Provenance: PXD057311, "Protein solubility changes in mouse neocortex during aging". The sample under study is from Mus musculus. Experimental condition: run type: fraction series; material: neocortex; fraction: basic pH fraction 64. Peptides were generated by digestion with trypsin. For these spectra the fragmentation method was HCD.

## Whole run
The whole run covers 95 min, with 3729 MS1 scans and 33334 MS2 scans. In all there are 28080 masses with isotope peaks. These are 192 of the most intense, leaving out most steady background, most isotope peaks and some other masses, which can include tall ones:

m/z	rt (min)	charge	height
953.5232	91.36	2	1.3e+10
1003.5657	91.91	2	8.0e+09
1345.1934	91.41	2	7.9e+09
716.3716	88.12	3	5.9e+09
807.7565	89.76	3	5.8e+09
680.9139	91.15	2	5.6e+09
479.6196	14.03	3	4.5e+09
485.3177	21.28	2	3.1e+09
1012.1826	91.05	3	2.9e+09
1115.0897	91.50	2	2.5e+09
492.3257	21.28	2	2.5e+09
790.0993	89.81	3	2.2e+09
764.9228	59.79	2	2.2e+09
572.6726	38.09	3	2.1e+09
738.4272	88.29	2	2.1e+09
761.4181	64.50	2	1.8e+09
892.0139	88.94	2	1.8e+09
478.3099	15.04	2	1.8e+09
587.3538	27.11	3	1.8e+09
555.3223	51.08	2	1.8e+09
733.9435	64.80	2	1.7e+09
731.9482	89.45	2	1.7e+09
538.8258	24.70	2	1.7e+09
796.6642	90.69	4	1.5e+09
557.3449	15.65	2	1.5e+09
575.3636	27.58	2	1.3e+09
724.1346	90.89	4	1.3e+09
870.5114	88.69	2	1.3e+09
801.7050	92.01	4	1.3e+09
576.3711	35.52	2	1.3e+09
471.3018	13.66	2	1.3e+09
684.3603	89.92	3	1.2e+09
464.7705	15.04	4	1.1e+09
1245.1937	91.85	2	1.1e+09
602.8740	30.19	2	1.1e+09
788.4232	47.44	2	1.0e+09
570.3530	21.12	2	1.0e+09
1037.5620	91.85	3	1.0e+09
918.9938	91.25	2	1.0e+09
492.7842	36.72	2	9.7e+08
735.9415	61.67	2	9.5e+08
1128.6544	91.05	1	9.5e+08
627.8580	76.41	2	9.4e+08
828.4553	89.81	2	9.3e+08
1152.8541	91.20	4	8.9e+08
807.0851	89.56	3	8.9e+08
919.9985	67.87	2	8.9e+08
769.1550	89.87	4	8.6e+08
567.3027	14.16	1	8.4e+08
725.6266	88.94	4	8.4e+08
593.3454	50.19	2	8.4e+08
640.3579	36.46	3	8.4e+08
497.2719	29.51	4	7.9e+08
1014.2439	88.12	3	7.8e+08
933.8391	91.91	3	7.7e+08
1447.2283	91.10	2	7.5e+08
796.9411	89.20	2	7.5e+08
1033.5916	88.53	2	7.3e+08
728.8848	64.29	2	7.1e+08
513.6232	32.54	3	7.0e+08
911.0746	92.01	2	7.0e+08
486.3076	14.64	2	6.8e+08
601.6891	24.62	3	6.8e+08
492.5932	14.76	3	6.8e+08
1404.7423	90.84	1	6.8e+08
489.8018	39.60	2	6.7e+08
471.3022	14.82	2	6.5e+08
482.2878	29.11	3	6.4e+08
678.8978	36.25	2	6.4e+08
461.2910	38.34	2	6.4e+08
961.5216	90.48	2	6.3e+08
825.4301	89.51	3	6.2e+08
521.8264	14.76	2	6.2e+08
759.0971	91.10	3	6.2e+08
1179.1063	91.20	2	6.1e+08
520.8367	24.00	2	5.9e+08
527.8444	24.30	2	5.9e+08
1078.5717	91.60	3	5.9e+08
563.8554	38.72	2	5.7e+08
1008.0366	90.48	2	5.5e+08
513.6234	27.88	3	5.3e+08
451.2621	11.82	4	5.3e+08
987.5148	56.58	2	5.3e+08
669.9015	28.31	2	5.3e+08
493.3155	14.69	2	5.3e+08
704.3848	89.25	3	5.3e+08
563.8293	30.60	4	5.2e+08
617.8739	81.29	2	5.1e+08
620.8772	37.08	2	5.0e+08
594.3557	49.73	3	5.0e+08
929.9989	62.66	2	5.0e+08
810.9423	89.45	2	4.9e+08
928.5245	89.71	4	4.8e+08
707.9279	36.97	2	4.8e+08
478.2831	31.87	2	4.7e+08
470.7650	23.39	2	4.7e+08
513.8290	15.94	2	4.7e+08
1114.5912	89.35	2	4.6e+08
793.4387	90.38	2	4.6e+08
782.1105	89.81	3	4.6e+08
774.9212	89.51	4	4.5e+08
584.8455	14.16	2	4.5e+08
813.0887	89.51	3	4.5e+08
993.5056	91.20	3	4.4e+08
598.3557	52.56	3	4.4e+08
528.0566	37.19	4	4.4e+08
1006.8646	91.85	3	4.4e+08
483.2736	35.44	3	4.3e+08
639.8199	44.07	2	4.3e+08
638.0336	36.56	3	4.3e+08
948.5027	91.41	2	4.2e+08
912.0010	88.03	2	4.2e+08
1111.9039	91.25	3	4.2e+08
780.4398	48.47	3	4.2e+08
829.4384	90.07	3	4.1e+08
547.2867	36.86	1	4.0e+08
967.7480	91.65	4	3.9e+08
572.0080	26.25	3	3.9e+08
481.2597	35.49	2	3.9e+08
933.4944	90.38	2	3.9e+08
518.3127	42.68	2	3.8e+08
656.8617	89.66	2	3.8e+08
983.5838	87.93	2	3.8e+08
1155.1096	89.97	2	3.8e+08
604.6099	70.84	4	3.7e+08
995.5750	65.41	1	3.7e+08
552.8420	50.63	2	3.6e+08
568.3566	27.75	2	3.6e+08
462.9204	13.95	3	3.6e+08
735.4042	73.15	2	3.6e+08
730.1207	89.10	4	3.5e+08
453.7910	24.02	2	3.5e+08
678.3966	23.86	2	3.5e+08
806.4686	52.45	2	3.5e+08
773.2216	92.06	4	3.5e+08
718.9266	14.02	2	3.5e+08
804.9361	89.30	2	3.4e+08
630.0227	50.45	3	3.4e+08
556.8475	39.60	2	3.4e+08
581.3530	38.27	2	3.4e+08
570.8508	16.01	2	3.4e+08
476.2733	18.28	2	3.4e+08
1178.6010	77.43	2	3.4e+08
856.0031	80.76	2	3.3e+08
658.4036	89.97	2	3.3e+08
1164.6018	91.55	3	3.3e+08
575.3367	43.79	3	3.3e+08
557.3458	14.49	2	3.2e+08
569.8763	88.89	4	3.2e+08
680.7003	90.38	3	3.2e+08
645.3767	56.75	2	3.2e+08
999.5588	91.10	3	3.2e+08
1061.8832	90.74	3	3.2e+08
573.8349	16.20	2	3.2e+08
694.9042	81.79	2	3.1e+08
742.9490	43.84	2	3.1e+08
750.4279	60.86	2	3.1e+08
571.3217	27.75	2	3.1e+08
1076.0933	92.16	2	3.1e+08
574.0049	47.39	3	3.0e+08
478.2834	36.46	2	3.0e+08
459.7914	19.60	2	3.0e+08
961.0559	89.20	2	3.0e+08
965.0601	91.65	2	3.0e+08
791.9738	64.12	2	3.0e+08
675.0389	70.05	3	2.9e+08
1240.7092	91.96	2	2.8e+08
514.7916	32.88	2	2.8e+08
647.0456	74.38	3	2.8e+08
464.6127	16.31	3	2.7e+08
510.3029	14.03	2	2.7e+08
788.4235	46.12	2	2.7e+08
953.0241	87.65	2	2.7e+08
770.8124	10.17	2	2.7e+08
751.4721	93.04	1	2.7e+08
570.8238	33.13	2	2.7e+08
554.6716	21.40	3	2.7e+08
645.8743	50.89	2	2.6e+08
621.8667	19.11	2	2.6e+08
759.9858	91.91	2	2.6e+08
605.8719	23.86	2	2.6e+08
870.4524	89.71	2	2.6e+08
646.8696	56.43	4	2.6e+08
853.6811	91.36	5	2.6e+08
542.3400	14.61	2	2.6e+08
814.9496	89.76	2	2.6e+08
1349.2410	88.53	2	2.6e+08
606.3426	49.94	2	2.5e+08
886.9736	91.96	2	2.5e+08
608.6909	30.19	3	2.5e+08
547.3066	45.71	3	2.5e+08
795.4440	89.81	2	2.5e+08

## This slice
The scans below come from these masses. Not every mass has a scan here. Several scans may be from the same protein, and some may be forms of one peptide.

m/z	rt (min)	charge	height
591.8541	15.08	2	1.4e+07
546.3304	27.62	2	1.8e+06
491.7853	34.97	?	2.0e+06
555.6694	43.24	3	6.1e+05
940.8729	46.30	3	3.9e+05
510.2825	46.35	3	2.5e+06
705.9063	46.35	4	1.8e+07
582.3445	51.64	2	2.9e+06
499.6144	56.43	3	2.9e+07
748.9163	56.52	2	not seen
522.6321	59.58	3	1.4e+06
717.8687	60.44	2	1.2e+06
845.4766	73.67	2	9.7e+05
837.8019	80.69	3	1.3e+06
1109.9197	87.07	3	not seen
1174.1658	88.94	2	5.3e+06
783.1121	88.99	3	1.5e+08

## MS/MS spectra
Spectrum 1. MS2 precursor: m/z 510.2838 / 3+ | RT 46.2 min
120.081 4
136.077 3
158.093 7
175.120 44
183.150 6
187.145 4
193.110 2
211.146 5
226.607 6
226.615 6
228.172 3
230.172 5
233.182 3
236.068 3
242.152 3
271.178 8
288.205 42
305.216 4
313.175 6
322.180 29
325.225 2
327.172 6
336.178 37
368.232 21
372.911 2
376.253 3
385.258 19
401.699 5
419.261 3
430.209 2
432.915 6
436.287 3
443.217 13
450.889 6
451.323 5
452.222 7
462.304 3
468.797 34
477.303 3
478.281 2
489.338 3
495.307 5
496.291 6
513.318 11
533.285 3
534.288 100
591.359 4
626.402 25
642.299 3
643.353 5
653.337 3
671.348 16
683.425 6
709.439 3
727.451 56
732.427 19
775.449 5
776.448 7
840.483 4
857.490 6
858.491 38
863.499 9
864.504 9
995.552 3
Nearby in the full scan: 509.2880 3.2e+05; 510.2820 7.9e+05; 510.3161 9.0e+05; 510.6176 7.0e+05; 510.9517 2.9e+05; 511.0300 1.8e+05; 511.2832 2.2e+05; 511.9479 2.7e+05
Matched peaks: 175.12: y1 +R; 288.21: y2 +L; 385.26: y3 +P; 513.32: y4 +Q; 626.40: y5 +L; 727.45: y6 +T; 858.49: y7 +M; 995.55: y8 +H; 419.26: b2 +[TMTpro]-GG; 534.29: b3 +D; 671.35: b4 +H; 336.18: b4²⁺; 401.70: b5²⁺ +M; 452.22: b6²⁺ +T; 158.09: y1-NH3; 271.18: y2-NH3; 368.23: y3-NH3; 495.31: y4-H2O; 496.29: y4-NH3; 709.44: y6-H2O; 840.48: y7-H2O; 653.34: b4-H2O; 327.17: b4-H2O²⁺; 443.22: b6-H2O²⁺; 643.35: a4; 183.15: internal PL-CO; 211.15: internal PL; 242.15: internal LQ; 305.22: intact tag
Peptide: [TMTpro]-GGDHMTLQPLR (99%)
Protein: Palmitoyltransferase ZDHHC8 (Zdhhc8, Q5Y5T5)

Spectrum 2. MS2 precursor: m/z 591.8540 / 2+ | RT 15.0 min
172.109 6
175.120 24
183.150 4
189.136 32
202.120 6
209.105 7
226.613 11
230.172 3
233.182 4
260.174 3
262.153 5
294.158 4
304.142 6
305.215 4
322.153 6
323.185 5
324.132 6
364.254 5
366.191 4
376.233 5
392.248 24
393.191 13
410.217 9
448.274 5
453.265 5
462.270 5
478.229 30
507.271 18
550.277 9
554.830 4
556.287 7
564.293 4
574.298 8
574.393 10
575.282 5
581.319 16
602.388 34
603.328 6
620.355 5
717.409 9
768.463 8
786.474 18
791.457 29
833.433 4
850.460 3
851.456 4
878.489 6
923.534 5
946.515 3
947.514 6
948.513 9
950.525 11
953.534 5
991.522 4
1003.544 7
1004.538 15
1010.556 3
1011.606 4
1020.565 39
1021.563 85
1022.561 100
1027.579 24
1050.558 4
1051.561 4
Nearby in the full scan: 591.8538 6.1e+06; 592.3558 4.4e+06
Matched peaks: 175.12: y1 +R; 262.15: y2 +S; 581.32: y4 +YR; 791.46: y6 +PI; 392.25: b1 +[TMTpro]-S; 602.39: b3 +PI; 564.29: y4-NH3; 364.25: a1; 574.39: a3; 305.22: intact tag
Peptide: [TMTpro]-SPIYRSR (75%)
Protein: tRNA (32-2'-O)-methyltransferase regulator THADA (Thada, A8C756), if the peptide is right

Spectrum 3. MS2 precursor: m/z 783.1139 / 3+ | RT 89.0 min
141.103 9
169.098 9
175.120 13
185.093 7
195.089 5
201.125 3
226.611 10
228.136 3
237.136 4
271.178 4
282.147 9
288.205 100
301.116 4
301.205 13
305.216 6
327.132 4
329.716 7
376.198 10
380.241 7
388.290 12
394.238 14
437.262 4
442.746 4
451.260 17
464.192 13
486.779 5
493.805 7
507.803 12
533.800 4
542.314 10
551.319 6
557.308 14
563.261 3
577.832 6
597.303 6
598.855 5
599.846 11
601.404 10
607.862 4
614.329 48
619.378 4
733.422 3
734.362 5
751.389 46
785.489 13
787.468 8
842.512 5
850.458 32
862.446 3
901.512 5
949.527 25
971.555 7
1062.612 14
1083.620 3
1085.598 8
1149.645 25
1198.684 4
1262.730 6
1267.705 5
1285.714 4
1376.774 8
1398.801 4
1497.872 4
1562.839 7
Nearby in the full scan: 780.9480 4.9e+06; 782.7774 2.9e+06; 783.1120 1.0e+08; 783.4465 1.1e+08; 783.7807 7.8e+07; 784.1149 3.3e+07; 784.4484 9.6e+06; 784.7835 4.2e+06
Matched peaks: 175.12: y1 +R; 288.21: y2 +I; 557.31: y5 +PGD; 614.33: y6 +G; 751.39: y7 +H; 376.20: y7²⁺; 850.46: y8 +V; 949.53: y9 +V; 1062.61: y10 +L; 1149.65: y11 +S; 1262.73: y12 +L; 1376.77: y13 +N; 1562.84: y15 +GE; 185.09: b2 +[Acetyl]-AA; 282.15: b3 +P; 785.49: b5 +AK[TMTpro]; 842.51: b6 +G; 971.56: b7 +E; 1085.60: b8 +N; 1198.68: b9 +L; 599.85: b9²⁺; 1285.71: b10 +S; 1398.80: b11 +L; 1497.87: b12 +V; 271.18: y2-NH3; 597.30: y6-NH3; 734.36: y7-NH3; 1267.71: b10-H2O; 141.10: internal AP-CO; 169.10: internal AP; 195.09: internal HG; 201.13: internal LS; 228.14: internal NL; 237.14: internal VH; 301.12: internal GEN; 327.13: internal GPGD; 601.40: internal PAK[TMTpro]; 619.38: internal K[TMTpro]GE; 733.42: internal K[TMTpro]GEN; 787.47: internal PAK[TMTpro]GE; 901.51: internal PAK[TMTpro]GEN; 305.22: intact tag
Peptide: [Acetyl]-AAPAK[TMTpro]GENLSLVVHGPGDIR (99%)
Protein: Sorbitol dehydrogenase (Sord, Q64442)

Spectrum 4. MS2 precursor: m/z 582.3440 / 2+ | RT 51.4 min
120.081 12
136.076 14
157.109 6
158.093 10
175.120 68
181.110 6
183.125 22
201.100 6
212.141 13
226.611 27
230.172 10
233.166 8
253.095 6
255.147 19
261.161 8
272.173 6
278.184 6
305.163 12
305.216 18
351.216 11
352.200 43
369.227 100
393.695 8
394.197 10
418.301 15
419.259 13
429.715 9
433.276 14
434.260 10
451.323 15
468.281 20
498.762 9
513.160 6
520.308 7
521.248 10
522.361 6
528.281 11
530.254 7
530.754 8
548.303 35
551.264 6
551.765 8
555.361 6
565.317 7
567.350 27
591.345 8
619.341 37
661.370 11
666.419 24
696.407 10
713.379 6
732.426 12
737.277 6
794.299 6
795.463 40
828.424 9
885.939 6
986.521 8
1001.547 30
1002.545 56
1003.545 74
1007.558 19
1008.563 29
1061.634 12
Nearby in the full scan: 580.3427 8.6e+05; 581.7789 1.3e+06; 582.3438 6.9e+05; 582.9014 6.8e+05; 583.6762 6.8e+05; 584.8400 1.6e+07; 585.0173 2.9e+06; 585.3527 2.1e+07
Matched peaks: 175.12: y1 +R; 272.17: y2 +P; 369.23: y3 +P; 696.41: y6 +VVE; 468.28: b1 +[TMTpro]-Y; 567.35: b2 +V; 666.42: b3 +V; 795.46: b4 +E; 157.11: y1-H2O; 158.09: y1-NH3; 255.15: y2-NH3; 351.22: y3-H2O; 352.20: y3-NH3; 136.08: immonium Y; 305.22: intact tag
Peptide: [TMTpro]-YVVEPPR (99%)
Protein: Palmitoyltransferase ZDHHC8 (Zdhhc8, Q5Y5T5)

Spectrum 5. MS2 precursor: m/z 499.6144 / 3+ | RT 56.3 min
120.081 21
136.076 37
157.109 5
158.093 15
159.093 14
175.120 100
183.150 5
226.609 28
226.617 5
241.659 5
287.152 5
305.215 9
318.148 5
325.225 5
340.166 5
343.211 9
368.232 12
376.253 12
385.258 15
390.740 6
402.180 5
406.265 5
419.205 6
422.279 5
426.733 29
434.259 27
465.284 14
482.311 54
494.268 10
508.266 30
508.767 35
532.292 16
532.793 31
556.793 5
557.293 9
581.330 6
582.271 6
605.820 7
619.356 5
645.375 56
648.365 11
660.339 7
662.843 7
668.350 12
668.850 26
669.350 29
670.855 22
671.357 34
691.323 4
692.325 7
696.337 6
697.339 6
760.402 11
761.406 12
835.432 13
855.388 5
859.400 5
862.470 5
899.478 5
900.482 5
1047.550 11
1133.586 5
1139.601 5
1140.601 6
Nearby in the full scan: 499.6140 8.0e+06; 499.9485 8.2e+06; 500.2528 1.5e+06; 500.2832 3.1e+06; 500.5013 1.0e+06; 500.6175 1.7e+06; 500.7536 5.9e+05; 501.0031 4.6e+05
Matched peaks: 175.12: y1 +R; 385.26: y3 +PL; 482.31: y4 +P; 241.66: y4²⁺; 645.38: y5 +Y; 760.40: y6 +D; 532.29: y8²⁺ +FR; 434.26: b1 +[TMTpro]-E; 581.33: b2 +F; 426.73: b4²⁺ +RD; 508.27: b5²⁺ +Y; 556.79: b6²⁺ +P; 157.11: y1-H2O; 158.09: y1-NH3; 368.23: y3-NH3; 465.28: y4-NH3; 899.48: y7-NH3; 835.43: b4-NH3; 406.27: a1; 419.21: internal FRD; 582.27: internal FRDY; 120.08: immonium F; 136.08: immonium Y; 305.22: intact tag; 508.77: b5²⁺ M+1; 900.48: y7-NH3 M+1
Peptide: [TMTpro]-EFRDYPPLR (99%)
Protein: Very-long-chain enoyl-CoA reductase (Tecr, Q9CY27)

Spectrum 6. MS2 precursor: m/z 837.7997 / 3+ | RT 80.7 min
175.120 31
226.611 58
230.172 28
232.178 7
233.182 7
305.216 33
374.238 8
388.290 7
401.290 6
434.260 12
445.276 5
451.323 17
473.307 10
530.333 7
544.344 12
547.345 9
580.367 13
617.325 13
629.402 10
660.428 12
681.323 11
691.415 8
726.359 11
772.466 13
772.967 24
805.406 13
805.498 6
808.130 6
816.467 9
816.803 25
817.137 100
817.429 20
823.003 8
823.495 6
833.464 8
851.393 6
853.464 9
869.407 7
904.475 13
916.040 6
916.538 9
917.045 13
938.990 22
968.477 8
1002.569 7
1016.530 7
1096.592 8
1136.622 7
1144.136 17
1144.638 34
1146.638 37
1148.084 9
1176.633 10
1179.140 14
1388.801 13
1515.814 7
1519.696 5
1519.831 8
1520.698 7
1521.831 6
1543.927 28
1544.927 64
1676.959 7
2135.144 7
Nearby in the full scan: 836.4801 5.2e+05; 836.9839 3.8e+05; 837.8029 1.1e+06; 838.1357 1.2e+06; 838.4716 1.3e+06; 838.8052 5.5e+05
Matched peaks: 175.12: y1 +R; 401.29: y3 +LL; 530.33: y4 +E; 629.40: y5 +V; 1543.93: y10; 772.47: y10²⁺; 916.04: y13²⁺ +STV; 681.32: b4; 869.41: b6 +ST; 968.48: b7 +V; 445.28: b2-CH4SO; 617.33: b4-CH4SO; 805.41: b6-CH4SO; 851.39: b6-H2O; 904.48: b7-CH4SO; 816.47: precursor-CH4SO³⁺; 305.22: intact tag; 816.80: precursor-CH4SO³⁺ M+1; 916.54: y13²⁺ M+1; 917.05: y13²⁺ M+2
Peptide: [TMTpro]-GM[Oxidation]GDSTVPEQQK[TMTpro]VELLR (90%)
Protein: Carnitine O-acetyltransferase (Crat, P47934)

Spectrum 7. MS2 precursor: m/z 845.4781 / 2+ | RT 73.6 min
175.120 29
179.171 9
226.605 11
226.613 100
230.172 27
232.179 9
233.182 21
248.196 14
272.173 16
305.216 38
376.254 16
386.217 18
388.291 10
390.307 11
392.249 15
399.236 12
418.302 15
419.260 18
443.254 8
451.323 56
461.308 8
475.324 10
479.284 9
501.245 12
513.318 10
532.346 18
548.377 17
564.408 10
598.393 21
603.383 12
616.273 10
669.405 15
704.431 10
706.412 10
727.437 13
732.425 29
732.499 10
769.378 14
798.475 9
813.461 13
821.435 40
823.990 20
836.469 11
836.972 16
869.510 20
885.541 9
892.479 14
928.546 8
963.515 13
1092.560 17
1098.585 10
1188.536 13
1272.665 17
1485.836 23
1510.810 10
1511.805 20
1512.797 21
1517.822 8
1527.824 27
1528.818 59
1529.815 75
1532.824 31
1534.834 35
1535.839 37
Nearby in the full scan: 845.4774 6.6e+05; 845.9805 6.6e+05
Matched peaks: 451.32: y1 +K[TMTpro]; 598.39: y2 +F; 727.44: y3 +E; 798.48: y4 +A; 869.51: y5 +A; 1098.59: y7 +ND; 392.25: b1 +[TMTpro]-S; 479.28: b2 +S; 706.41: b4 +IN; 821.44: b5 +D; 892.48: b6 +A; 963.52: b7 +A; 1092.56: b8 +E; 836.47: precursor-H2O²⁺; 836.97: precursor-NH3²⁺; 305.22: intact tag
Peptide: [TMTpro]-SSINDAAEFK[TMTpro] (99%)
Protein: Unconventional myosin-Id (Myo1d, Q5SYD0)

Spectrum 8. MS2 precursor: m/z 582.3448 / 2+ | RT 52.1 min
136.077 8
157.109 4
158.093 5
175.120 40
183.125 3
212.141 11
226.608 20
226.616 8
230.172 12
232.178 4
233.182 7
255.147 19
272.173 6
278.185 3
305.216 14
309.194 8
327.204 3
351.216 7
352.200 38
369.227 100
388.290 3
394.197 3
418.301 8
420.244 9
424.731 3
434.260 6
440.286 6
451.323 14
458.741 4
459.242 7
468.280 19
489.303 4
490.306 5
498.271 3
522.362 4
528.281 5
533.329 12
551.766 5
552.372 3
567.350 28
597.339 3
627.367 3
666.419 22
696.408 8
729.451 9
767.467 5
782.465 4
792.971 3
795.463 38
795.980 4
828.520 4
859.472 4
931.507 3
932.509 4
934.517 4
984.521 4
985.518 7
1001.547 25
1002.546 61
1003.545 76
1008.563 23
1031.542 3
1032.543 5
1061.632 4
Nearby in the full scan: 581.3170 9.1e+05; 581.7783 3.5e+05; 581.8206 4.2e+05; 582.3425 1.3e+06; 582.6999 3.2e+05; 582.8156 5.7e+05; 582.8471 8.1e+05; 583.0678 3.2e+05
Same precursor as scan 4. Recurring here: scan 4's b1, b2, b3, b4, y1, y2, y3 and y6.
Matched peaks: 175.12: y1 +R; 272.17: y2 +P; 369.23: y3 +P; 498.27: y4 +E; 597.34: y5 +V; 696.41: y6 +V; 468.28: b1 +[TMTpro]-Y; 567.35: b2 +V; 666.42: b3 +V; 795.46: b4 +E; 157.11: y1-H2O; 158.09: y1-NH3; 255.15: y2-NH3; 351.22: y3-H2O; 352.20: y3-NH3; 440.29: a1; 767.47: a4; 136.08: immonium Y; 305.22: intact tag
Peptide: [TMTpro]-YVVEPPR (99%)
Protein: Palmitoyltransferase ZDHHC8 (Zdhhc8, Q5Y5T5)

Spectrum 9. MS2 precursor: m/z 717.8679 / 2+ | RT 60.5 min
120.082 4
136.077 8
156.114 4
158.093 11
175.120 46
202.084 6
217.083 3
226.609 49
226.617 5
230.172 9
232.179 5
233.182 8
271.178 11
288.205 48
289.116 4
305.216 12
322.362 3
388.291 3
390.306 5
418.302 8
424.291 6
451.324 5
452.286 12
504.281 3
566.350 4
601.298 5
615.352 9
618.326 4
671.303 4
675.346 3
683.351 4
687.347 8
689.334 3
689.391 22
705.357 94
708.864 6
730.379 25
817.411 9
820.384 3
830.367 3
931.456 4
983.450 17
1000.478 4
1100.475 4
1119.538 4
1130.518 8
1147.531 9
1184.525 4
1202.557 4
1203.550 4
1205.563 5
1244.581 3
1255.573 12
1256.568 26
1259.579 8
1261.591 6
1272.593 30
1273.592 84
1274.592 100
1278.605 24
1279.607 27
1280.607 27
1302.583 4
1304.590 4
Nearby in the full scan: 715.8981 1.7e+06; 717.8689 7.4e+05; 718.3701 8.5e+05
Matched peaks: 175.12: y1 +R; 288.21: y2 +L; 504.28: y4 +SE; 618.33: y5 +N; 705.36: y6 +S; 820.38: y7 +D; 983.45: y8 +Y; 452.29: b1 +[TMTpro]-F; 615.35: b2 +Y; 730.38: b3 +D; 817.41: b4 +S; 931.46: b5 +N; 1147.53: b7 +SE; 158.09: y1-NH3; 271.18: y2-NH3; 601.30: y5-NH3; 687.35: y6-H2O; 1000.48: b6-H2O; 424.29: a1; 1119.54: a7; 708.86: precursor-H2O²⁺; 289.12: internal SNS; 120.08: immonium F; 136.08: immonium Y; 305.22: intact tag
Peptide: [TMTpro]-FYDSNSELR (99%)
Protein: CDKN1A interacting zinc finger protein 1 (Ciz1, Q8VEH2)

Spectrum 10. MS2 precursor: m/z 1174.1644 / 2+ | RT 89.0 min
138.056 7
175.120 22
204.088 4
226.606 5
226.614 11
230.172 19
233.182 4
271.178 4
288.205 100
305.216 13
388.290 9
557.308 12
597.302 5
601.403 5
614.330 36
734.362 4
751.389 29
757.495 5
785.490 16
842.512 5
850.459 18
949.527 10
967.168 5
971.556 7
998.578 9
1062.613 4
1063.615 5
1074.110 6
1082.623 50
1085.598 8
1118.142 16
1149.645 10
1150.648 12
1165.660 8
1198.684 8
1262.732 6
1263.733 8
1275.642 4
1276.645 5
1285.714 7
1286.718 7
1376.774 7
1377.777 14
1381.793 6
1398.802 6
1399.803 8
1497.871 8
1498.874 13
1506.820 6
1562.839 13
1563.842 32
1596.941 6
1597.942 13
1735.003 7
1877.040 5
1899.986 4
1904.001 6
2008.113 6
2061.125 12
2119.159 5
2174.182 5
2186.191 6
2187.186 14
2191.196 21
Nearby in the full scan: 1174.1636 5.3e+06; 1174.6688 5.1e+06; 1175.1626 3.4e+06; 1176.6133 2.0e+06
Same neutral mass as scan 3, at another charge and at about the same time. Recurring here: that scan's y7, y8, y9, y10, y11, y12, y13 and y15.
Matched peaks: 175.12: y1 +R; 288.21: y2 +I; 557.31: y5 +PGD; 614.33: y6 +G; 751.39: y7 +H; 850.46: y8 +V; 949.53: y9 +V; 1062.61: y10 +L; 1149.65: y11 +S; 1262.73: y12 +L; 1376.77: y13 +N; 1562.84: y15 +GE; 785.49: b5; 842.51: b6 +G; 971.56: b7 +E; 1085.60: b8 +N; 1198.68: b9 +L; 1285.71: b10 +S; 1398.80: b11 +L; 1497.87: b12 +V; 1596.94: b13 +V; 271.18: y2-NH3; 597.30: y6-NH3; 734.36: y7-NH3; 757.50: a5; 1165.66: precursor-NH3²⁺; 601.40: internal PAK[TMTpro]; 305.22: intact tag; 1063.62: y10 M+1; 1150.65: y11 M+1; 1263.73: y12 M+1; 1286.72: b10 M+1; 1399.80: b11 M+1; 1498.87: b12 M+1
Peptide: [Acetyl]-AAPAK[TMTpro]GENLSLVVHGPGDIR (99%)
Protein: Sorbitol dehydrogenase (Sord, Q64442)

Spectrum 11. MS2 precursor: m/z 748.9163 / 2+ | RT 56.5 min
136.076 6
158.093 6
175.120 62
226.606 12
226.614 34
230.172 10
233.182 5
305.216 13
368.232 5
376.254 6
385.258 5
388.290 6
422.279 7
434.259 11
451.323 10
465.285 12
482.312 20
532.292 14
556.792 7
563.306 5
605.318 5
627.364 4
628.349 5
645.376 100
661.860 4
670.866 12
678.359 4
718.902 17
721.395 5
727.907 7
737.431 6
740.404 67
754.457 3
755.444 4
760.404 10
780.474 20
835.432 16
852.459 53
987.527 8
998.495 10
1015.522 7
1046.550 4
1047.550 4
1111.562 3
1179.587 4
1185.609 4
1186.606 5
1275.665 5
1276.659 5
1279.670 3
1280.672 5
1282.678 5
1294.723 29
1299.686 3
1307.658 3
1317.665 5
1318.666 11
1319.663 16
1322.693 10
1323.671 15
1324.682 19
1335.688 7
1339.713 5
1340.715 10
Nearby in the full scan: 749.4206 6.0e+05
The same neutral mass as scan 5, in a different charge state and at about the same time. Recurring here: scan 5's b1, b6²⁺, y1, y3, y4, y5, y6 and y8²⁺.
Matched peaks: 175.12: y1 +R; 385.26: y3 +PL; 482.31: y4 +P; 645.38: y5 +Y; 760.40: y6 +D; 532.29: y8²⁺ +FR; 434.26: b1 +[TMTpro]-E; 737.43: b3 +FR; 852.46: b4 +D; 1015.52: b5 +Y; 556.79: b6²⁺ +P; 605.32: b7²⁺ +P; 661.86: b8²⁺ +L; 158.09: y1-NH3; 368.23: y3-NH3; 465.29: y4-NH3; 628.35: y5-NH3; 1046.55: y8-NH3; 835.43: b4-NH3; 998.50: b5-NH3; 987.53: a5; 740.40: precursor-NH3²⁺; 136.08: immonium Y; 305.22: intact tag; 1047.55: y8-NH3 M+1
Peptide: [TMTpro]-EFRDYPPLR (99%)
Protein: Very-long-chain enoyl-CoA reductase (Tecr, Q9CY27)

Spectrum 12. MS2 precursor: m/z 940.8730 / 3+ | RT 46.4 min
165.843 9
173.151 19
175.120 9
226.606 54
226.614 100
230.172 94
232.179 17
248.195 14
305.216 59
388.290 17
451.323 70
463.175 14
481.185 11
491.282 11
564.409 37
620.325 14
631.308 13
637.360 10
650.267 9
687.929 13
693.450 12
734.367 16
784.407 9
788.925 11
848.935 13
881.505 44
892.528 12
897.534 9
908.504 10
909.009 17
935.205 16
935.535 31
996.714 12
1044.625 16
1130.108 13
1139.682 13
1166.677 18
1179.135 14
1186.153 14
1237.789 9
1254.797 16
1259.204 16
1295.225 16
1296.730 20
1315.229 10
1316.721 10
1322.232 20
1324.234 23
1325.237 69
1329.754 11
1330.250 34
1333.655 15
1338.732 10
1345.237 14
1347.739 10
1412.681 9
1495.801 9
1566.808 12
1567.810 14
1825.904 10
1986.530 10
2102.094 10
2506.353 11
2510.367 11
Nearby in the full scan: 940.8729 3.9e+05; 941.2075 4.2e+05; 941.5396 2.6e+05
Matched peaks: 451.32: y1 +K[TMTpro]; 564.41: y2 +L; 996.71: y3 +K[TMTpro]; 1254.80: y5 +EE; 491.28: b2 +[TMTpro]-GE; 620.33: b3 +E; 734.37: b4 +N; 1166.68: b5 +K[TMTpro]; 1566.81: b9; 935.21: precursor-NH3³⁺; 305.22: intact tag; 935.54: precursor-NH3³⁺ M+1; 1567.81: b9 M+1
Peptide: [TMTpro]-GEENK[TMTpro]GNNDEEK[TMTpro]LK[TMTpro] (99%)
Protein: Inositol 1,4,5-trisphosphate receptor 1 (Itpr1, A0A1D5RLA1)

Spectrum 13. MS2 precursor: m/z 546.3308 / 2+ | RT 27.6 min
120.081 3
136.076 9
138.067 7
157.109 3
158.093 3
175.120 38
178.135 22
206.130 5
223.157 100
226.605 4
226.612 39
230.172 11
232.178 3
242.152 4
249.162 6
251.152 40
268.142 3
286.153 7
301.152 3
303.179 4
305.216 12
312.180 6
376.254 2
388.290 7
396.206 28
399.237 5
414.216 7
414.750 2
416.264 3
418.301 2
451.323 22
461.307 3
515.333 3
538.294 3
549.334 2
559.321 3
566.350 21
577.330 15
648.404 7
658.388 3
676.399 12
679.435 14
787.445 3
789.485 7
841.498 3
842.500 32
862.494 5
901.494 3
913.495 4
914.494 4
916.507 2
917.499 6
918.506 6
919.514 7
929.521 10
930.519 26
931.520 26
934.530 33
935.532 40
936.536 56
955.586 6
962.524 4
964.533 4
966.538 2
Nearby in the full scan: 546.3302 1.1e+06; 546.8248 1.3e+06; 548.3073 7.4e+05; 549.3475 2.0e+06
Matched peaks: 175.12: y1 +R; 303.18: y2 +Q; 416.26: y3 +L; 515.33: y4 +V; 376.25: b1 +[TMTpro]-A; 577.33: b3 +NS; 676.40: b4 +V; 789.49: b5 +L; 157.11: y1-H2O; 158.09: y1-NH3; 286.15: y2-NH3; 399.24: y3-NH3; 559.32: b3-H2O; 658.39: b4-H2O; 549.33: a3; 648.40: a4; 305.22: intact tag
Peptide: [TMTpro]-ANSVLQR (90%)
Protein: Uncharacterized protein (Fbxw9, Q8C4I7)

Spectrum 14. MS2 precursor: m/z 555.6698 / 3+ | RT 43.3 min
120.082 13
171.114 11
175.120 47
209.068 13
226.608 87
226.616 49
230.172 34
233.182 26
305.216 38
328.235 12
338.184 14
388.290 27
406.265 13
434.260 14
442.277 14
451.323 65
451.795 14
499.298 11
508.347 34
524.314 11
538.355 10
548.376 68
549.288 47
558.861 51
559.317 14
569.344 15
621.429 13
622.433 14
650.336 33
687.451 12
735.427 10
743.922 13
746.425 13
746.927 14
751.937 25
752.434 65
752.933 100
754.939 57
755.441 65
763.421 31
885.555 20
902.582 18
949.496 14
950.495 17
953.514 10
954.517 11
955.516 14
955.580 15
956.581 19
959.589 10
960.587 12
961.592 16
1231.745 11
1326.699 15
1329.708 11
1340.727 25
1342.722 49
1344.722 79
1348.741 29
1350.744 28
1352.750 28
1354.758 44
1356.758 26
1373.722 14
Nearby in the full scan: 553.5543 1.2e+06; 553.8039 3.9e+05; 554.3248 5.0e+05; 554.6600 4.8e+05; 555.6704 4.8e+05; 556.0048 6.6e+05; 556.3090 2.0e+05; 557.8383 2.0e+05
Matched peaks: 451.32: y1 +K[TMTpro]; 548.38: y2 +P; 902.58: y5 +PTR; 451.80: y5²⁺; 558.86: y7²⁺ +TL; 1231.75: y8 +D; 434.26: b1 +[TMTpro]-E; 549.29: b2 +D; 650.34: b3 +T; 763.42: b4 +L; 559.32: b7²⁺ +PTR; 687.45: y3-NH3; 885.56: y5-NH3; 406.27: a1; 735.43: a4; 305.22: intact tag
Peptide: [TMTpro]-EDTLPTRPK[TMTpro] (99%)
Protein: Forkhead box protein J3 (Foxj3, Q8BUR3)

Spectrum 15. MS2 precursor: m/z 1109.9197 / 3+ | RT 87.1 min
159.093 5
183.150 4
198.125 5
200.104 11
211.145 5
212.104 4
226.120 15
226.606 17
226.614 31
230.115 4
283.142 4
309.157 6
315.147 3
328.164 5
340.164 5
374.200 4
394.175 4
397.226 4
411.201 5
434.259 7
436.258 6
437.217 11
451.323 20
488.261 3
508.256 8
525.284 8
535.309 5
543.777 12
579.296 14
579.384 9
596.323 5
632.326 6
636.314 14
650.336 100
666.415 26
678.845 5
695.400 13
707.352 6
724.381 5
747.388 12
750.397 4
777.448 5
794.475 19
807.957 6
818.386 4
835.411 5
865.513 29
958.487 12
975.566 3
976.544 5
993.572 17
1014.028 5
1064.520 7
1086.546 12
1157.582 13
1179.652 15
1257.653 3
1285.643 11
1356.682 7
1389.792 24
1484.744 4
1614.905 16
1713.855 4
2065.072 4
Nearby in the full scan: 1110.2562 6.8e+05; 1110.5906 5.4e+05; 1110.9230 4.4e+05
Matched peaks: 451.32: y1 +K[TMTpro]; 579.38: y2 +Q; 666.42: y3 +S; 794.48: y4 +Q; 865.51: y5 +A; 993.57: y6 +Q; 1179.65: y7 +W; 1389.79: y9 +PL; 695.40: y9²⁺; 1614.91: y11 +PQ; 807.96: y11²⁺; 434.26: b1 +[TMTpro]-E; 535.31: b2 +T; 650.34: b3 +D; 747.39: b4 +P; 958.49: b6 +PN; 1086.55: b7 +Q; 1157.58: b8 +A; 1285.64: b9 +Q; 1356.68: b10 +A; 1484.74: b11 +Q; 1713.86: b13 +TQ; 777.45: y4-NH3; 975.57: y6-H2O; 976.54: y6-NH3; 632.33: b3-H2O; 1257.65: a9; 183.15: internal PL-CO; 198.13: internal QP-CO; 200.10: internal QA; 211.15: internal PL; 212.10: internal PN; 226.12: internal QP; 230.12: internal QT; 309.16: internal PPN; 315.15: internal WQ; 328.16: internal QAQ; 340.16: internal PNQ; 397.23: internal PLW; 411.20: internal PNQA; 436.26: internal PQPL; 437.22: internal PPNQ; 508.26: internal PPNQA; 525.28: internal QPLW; 596.32: internal PLWQA; 636.31: internal PPNQAQ; 724.38: internal PLWQAQ; 750.40: internal PQPLWQ; 159.09: immonium W
Peptide: [TMTpro]-ETDPPNQAQAQTQPQPLWQAQSQK[TMTpro] (99%)
Protein: CDKN1A interacting zinc finger protein 1 (Ciz1, Q8VEH2)

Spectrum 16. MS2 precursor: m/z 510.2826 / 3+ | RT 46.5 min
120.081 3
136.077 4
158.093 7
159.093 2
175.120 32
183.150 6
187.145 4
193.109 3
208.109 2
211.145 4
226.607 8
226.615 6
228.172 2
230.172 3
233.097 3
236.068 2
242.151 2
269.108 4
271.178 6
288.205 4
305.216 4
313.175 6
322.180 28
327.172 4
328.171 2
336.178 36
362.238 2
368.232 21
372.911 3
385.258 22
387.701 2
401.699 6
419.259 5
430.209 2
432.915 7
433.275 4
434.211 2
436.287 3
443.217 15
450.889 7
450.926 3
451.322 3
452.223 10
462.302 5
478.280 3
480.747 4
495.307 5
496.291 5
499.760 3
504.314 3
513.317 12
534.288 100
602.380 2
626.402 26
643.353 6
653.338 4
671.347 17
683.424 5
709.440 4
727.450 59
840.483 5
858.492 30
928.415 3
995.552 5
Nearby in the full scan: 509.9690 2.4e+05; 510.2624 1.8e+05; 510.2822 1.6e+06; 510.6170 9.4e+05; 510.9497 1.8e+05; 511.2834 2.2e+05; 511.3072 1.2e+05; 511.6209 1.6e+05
The same precursor as scan 1 and at about the same time. The peaks in common include scan 1's y1, y2, y3, y4, y5, y6, y7 and y8.
Matched peaks: 175.12: y1 +R; 288.21: y2 +L; 385.26: y3 +P; 513.32: y4 +Q; 626.40: y5 +L; 727.45: y6 +T; 858.49: y7 +M; 995.55: y8 +H; 362.24: b1 +[TMTpro]-G; 419.26: b2 +G; 534.29: b3 +D; 671.35: b4 +H; 336.18: b4²⁺; 401.70: b5²⁺ +M; 452.22: b6²⁺ +T; 158.09: y1-NH3; 271.18: y2-NH3; 368.23: y3-NH3; 495.31: y4-H2O; 496.29: y4-NH3; 709.44: y6-H2O; 840.48: y7-H2O; 653.34: b4-H2O; 327.17: b4-H2O²⁺; 443.22: b6-H2O²⁺; 499.76: b7-H2O²⁺; 643.35: a4; 183.15: internal PL-CO; 211.15: internal PL; 233.10: internal MT; 242.15: internal LQ; 269.11: internal HM; 305.22: intact tag
Peptide: [TMTpro]-GGDHMTLQPLR (99%)
Protein: Palmitoyltransferase ZDHHC8 (Zdhhc8, Q5Y5T5)

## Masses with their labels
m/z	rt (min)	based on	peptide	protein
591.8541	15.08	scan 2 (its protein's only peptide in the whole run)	[TMTpro]-SPIYRSR (uncertain)	Thada, if the peptide is right (rests on one peptide)
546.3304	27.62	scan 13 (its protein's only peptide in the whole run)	[TMTpro]-ANSVLQR	Fbxw9 (rests on one peptide)
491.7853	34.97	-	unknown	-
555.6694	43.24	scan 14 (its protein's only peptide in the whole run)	[TMTpro]-EDTLPTRPK[TMTpro]	Foxj3 (rests on one peptide)
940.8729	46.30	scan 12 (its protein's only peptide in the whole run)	[TMTpro]-GEENK[TMTpro]GNNDEEK[TMTpro]LK[TMTpro]	Itpr1 (rests on one peptide)
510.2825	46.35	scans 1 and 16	[TMTpro]-GGDHMTLQPLR	Zdhhc8
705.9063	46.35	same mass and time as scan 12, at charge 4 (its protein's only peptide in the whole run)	[TMTpro]-GEENK[TMTpro]GNNDEEK[TMTpro]LK[TMTpro]	Itpr1 (rests on one peptide)
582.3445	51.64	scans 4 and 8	[TMTpro]-YVVEPPR	Zdhhc8
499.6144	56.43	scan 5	[TMTpro]-EFRDYPPLR	Tecr
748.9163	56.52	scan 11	[TMTpro]-EFRDYPPLR	Tecr
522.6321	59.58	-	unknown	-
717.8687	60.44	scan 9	[TMTpro]-FYDSNSELR	Ciz1
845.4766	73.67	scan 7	[TMTpro]-SSINDAAEFK[TMTpro]	Myo1d
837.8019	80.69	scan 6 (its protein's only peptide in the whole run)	[TMTpro]-GM[Oxidation]GDSTVPEQQK[TMTpro]VELLR	Crat (rests on one peptide)
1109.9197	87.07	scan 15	[TMTpro]-ETDPPNQAQAQTQPQPLWQAQSQK[TMTpro]	Ciz1
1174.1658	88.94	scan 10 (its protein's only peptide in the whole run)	[Acetyl]-AAPAK[TMTpro]GENLSLVVHGPGDIR	Sord (rests on one peptide)
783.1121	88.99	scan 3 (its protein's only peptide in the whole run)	[Acetyl]-AAPAK[TMTpro]GENLSLVVHGPGDIR	Sord (rests on one peptide)

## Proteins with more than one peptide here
- Scans 1, 4, 8 and 16: 2 peptides of Palmitoyltransferase ZDHHC8 (Zdhhc8, Q5Y5T5). These scans cover residues 252-258 and 440-450 of its 762 residues.
- Scans 9 and 15: 2 peptides of CDKN1A interacting zinc finger protein 1 (Ciz1, Q8VEH2). These scans cover residues 358-381 and 755-763 of its 845 residues.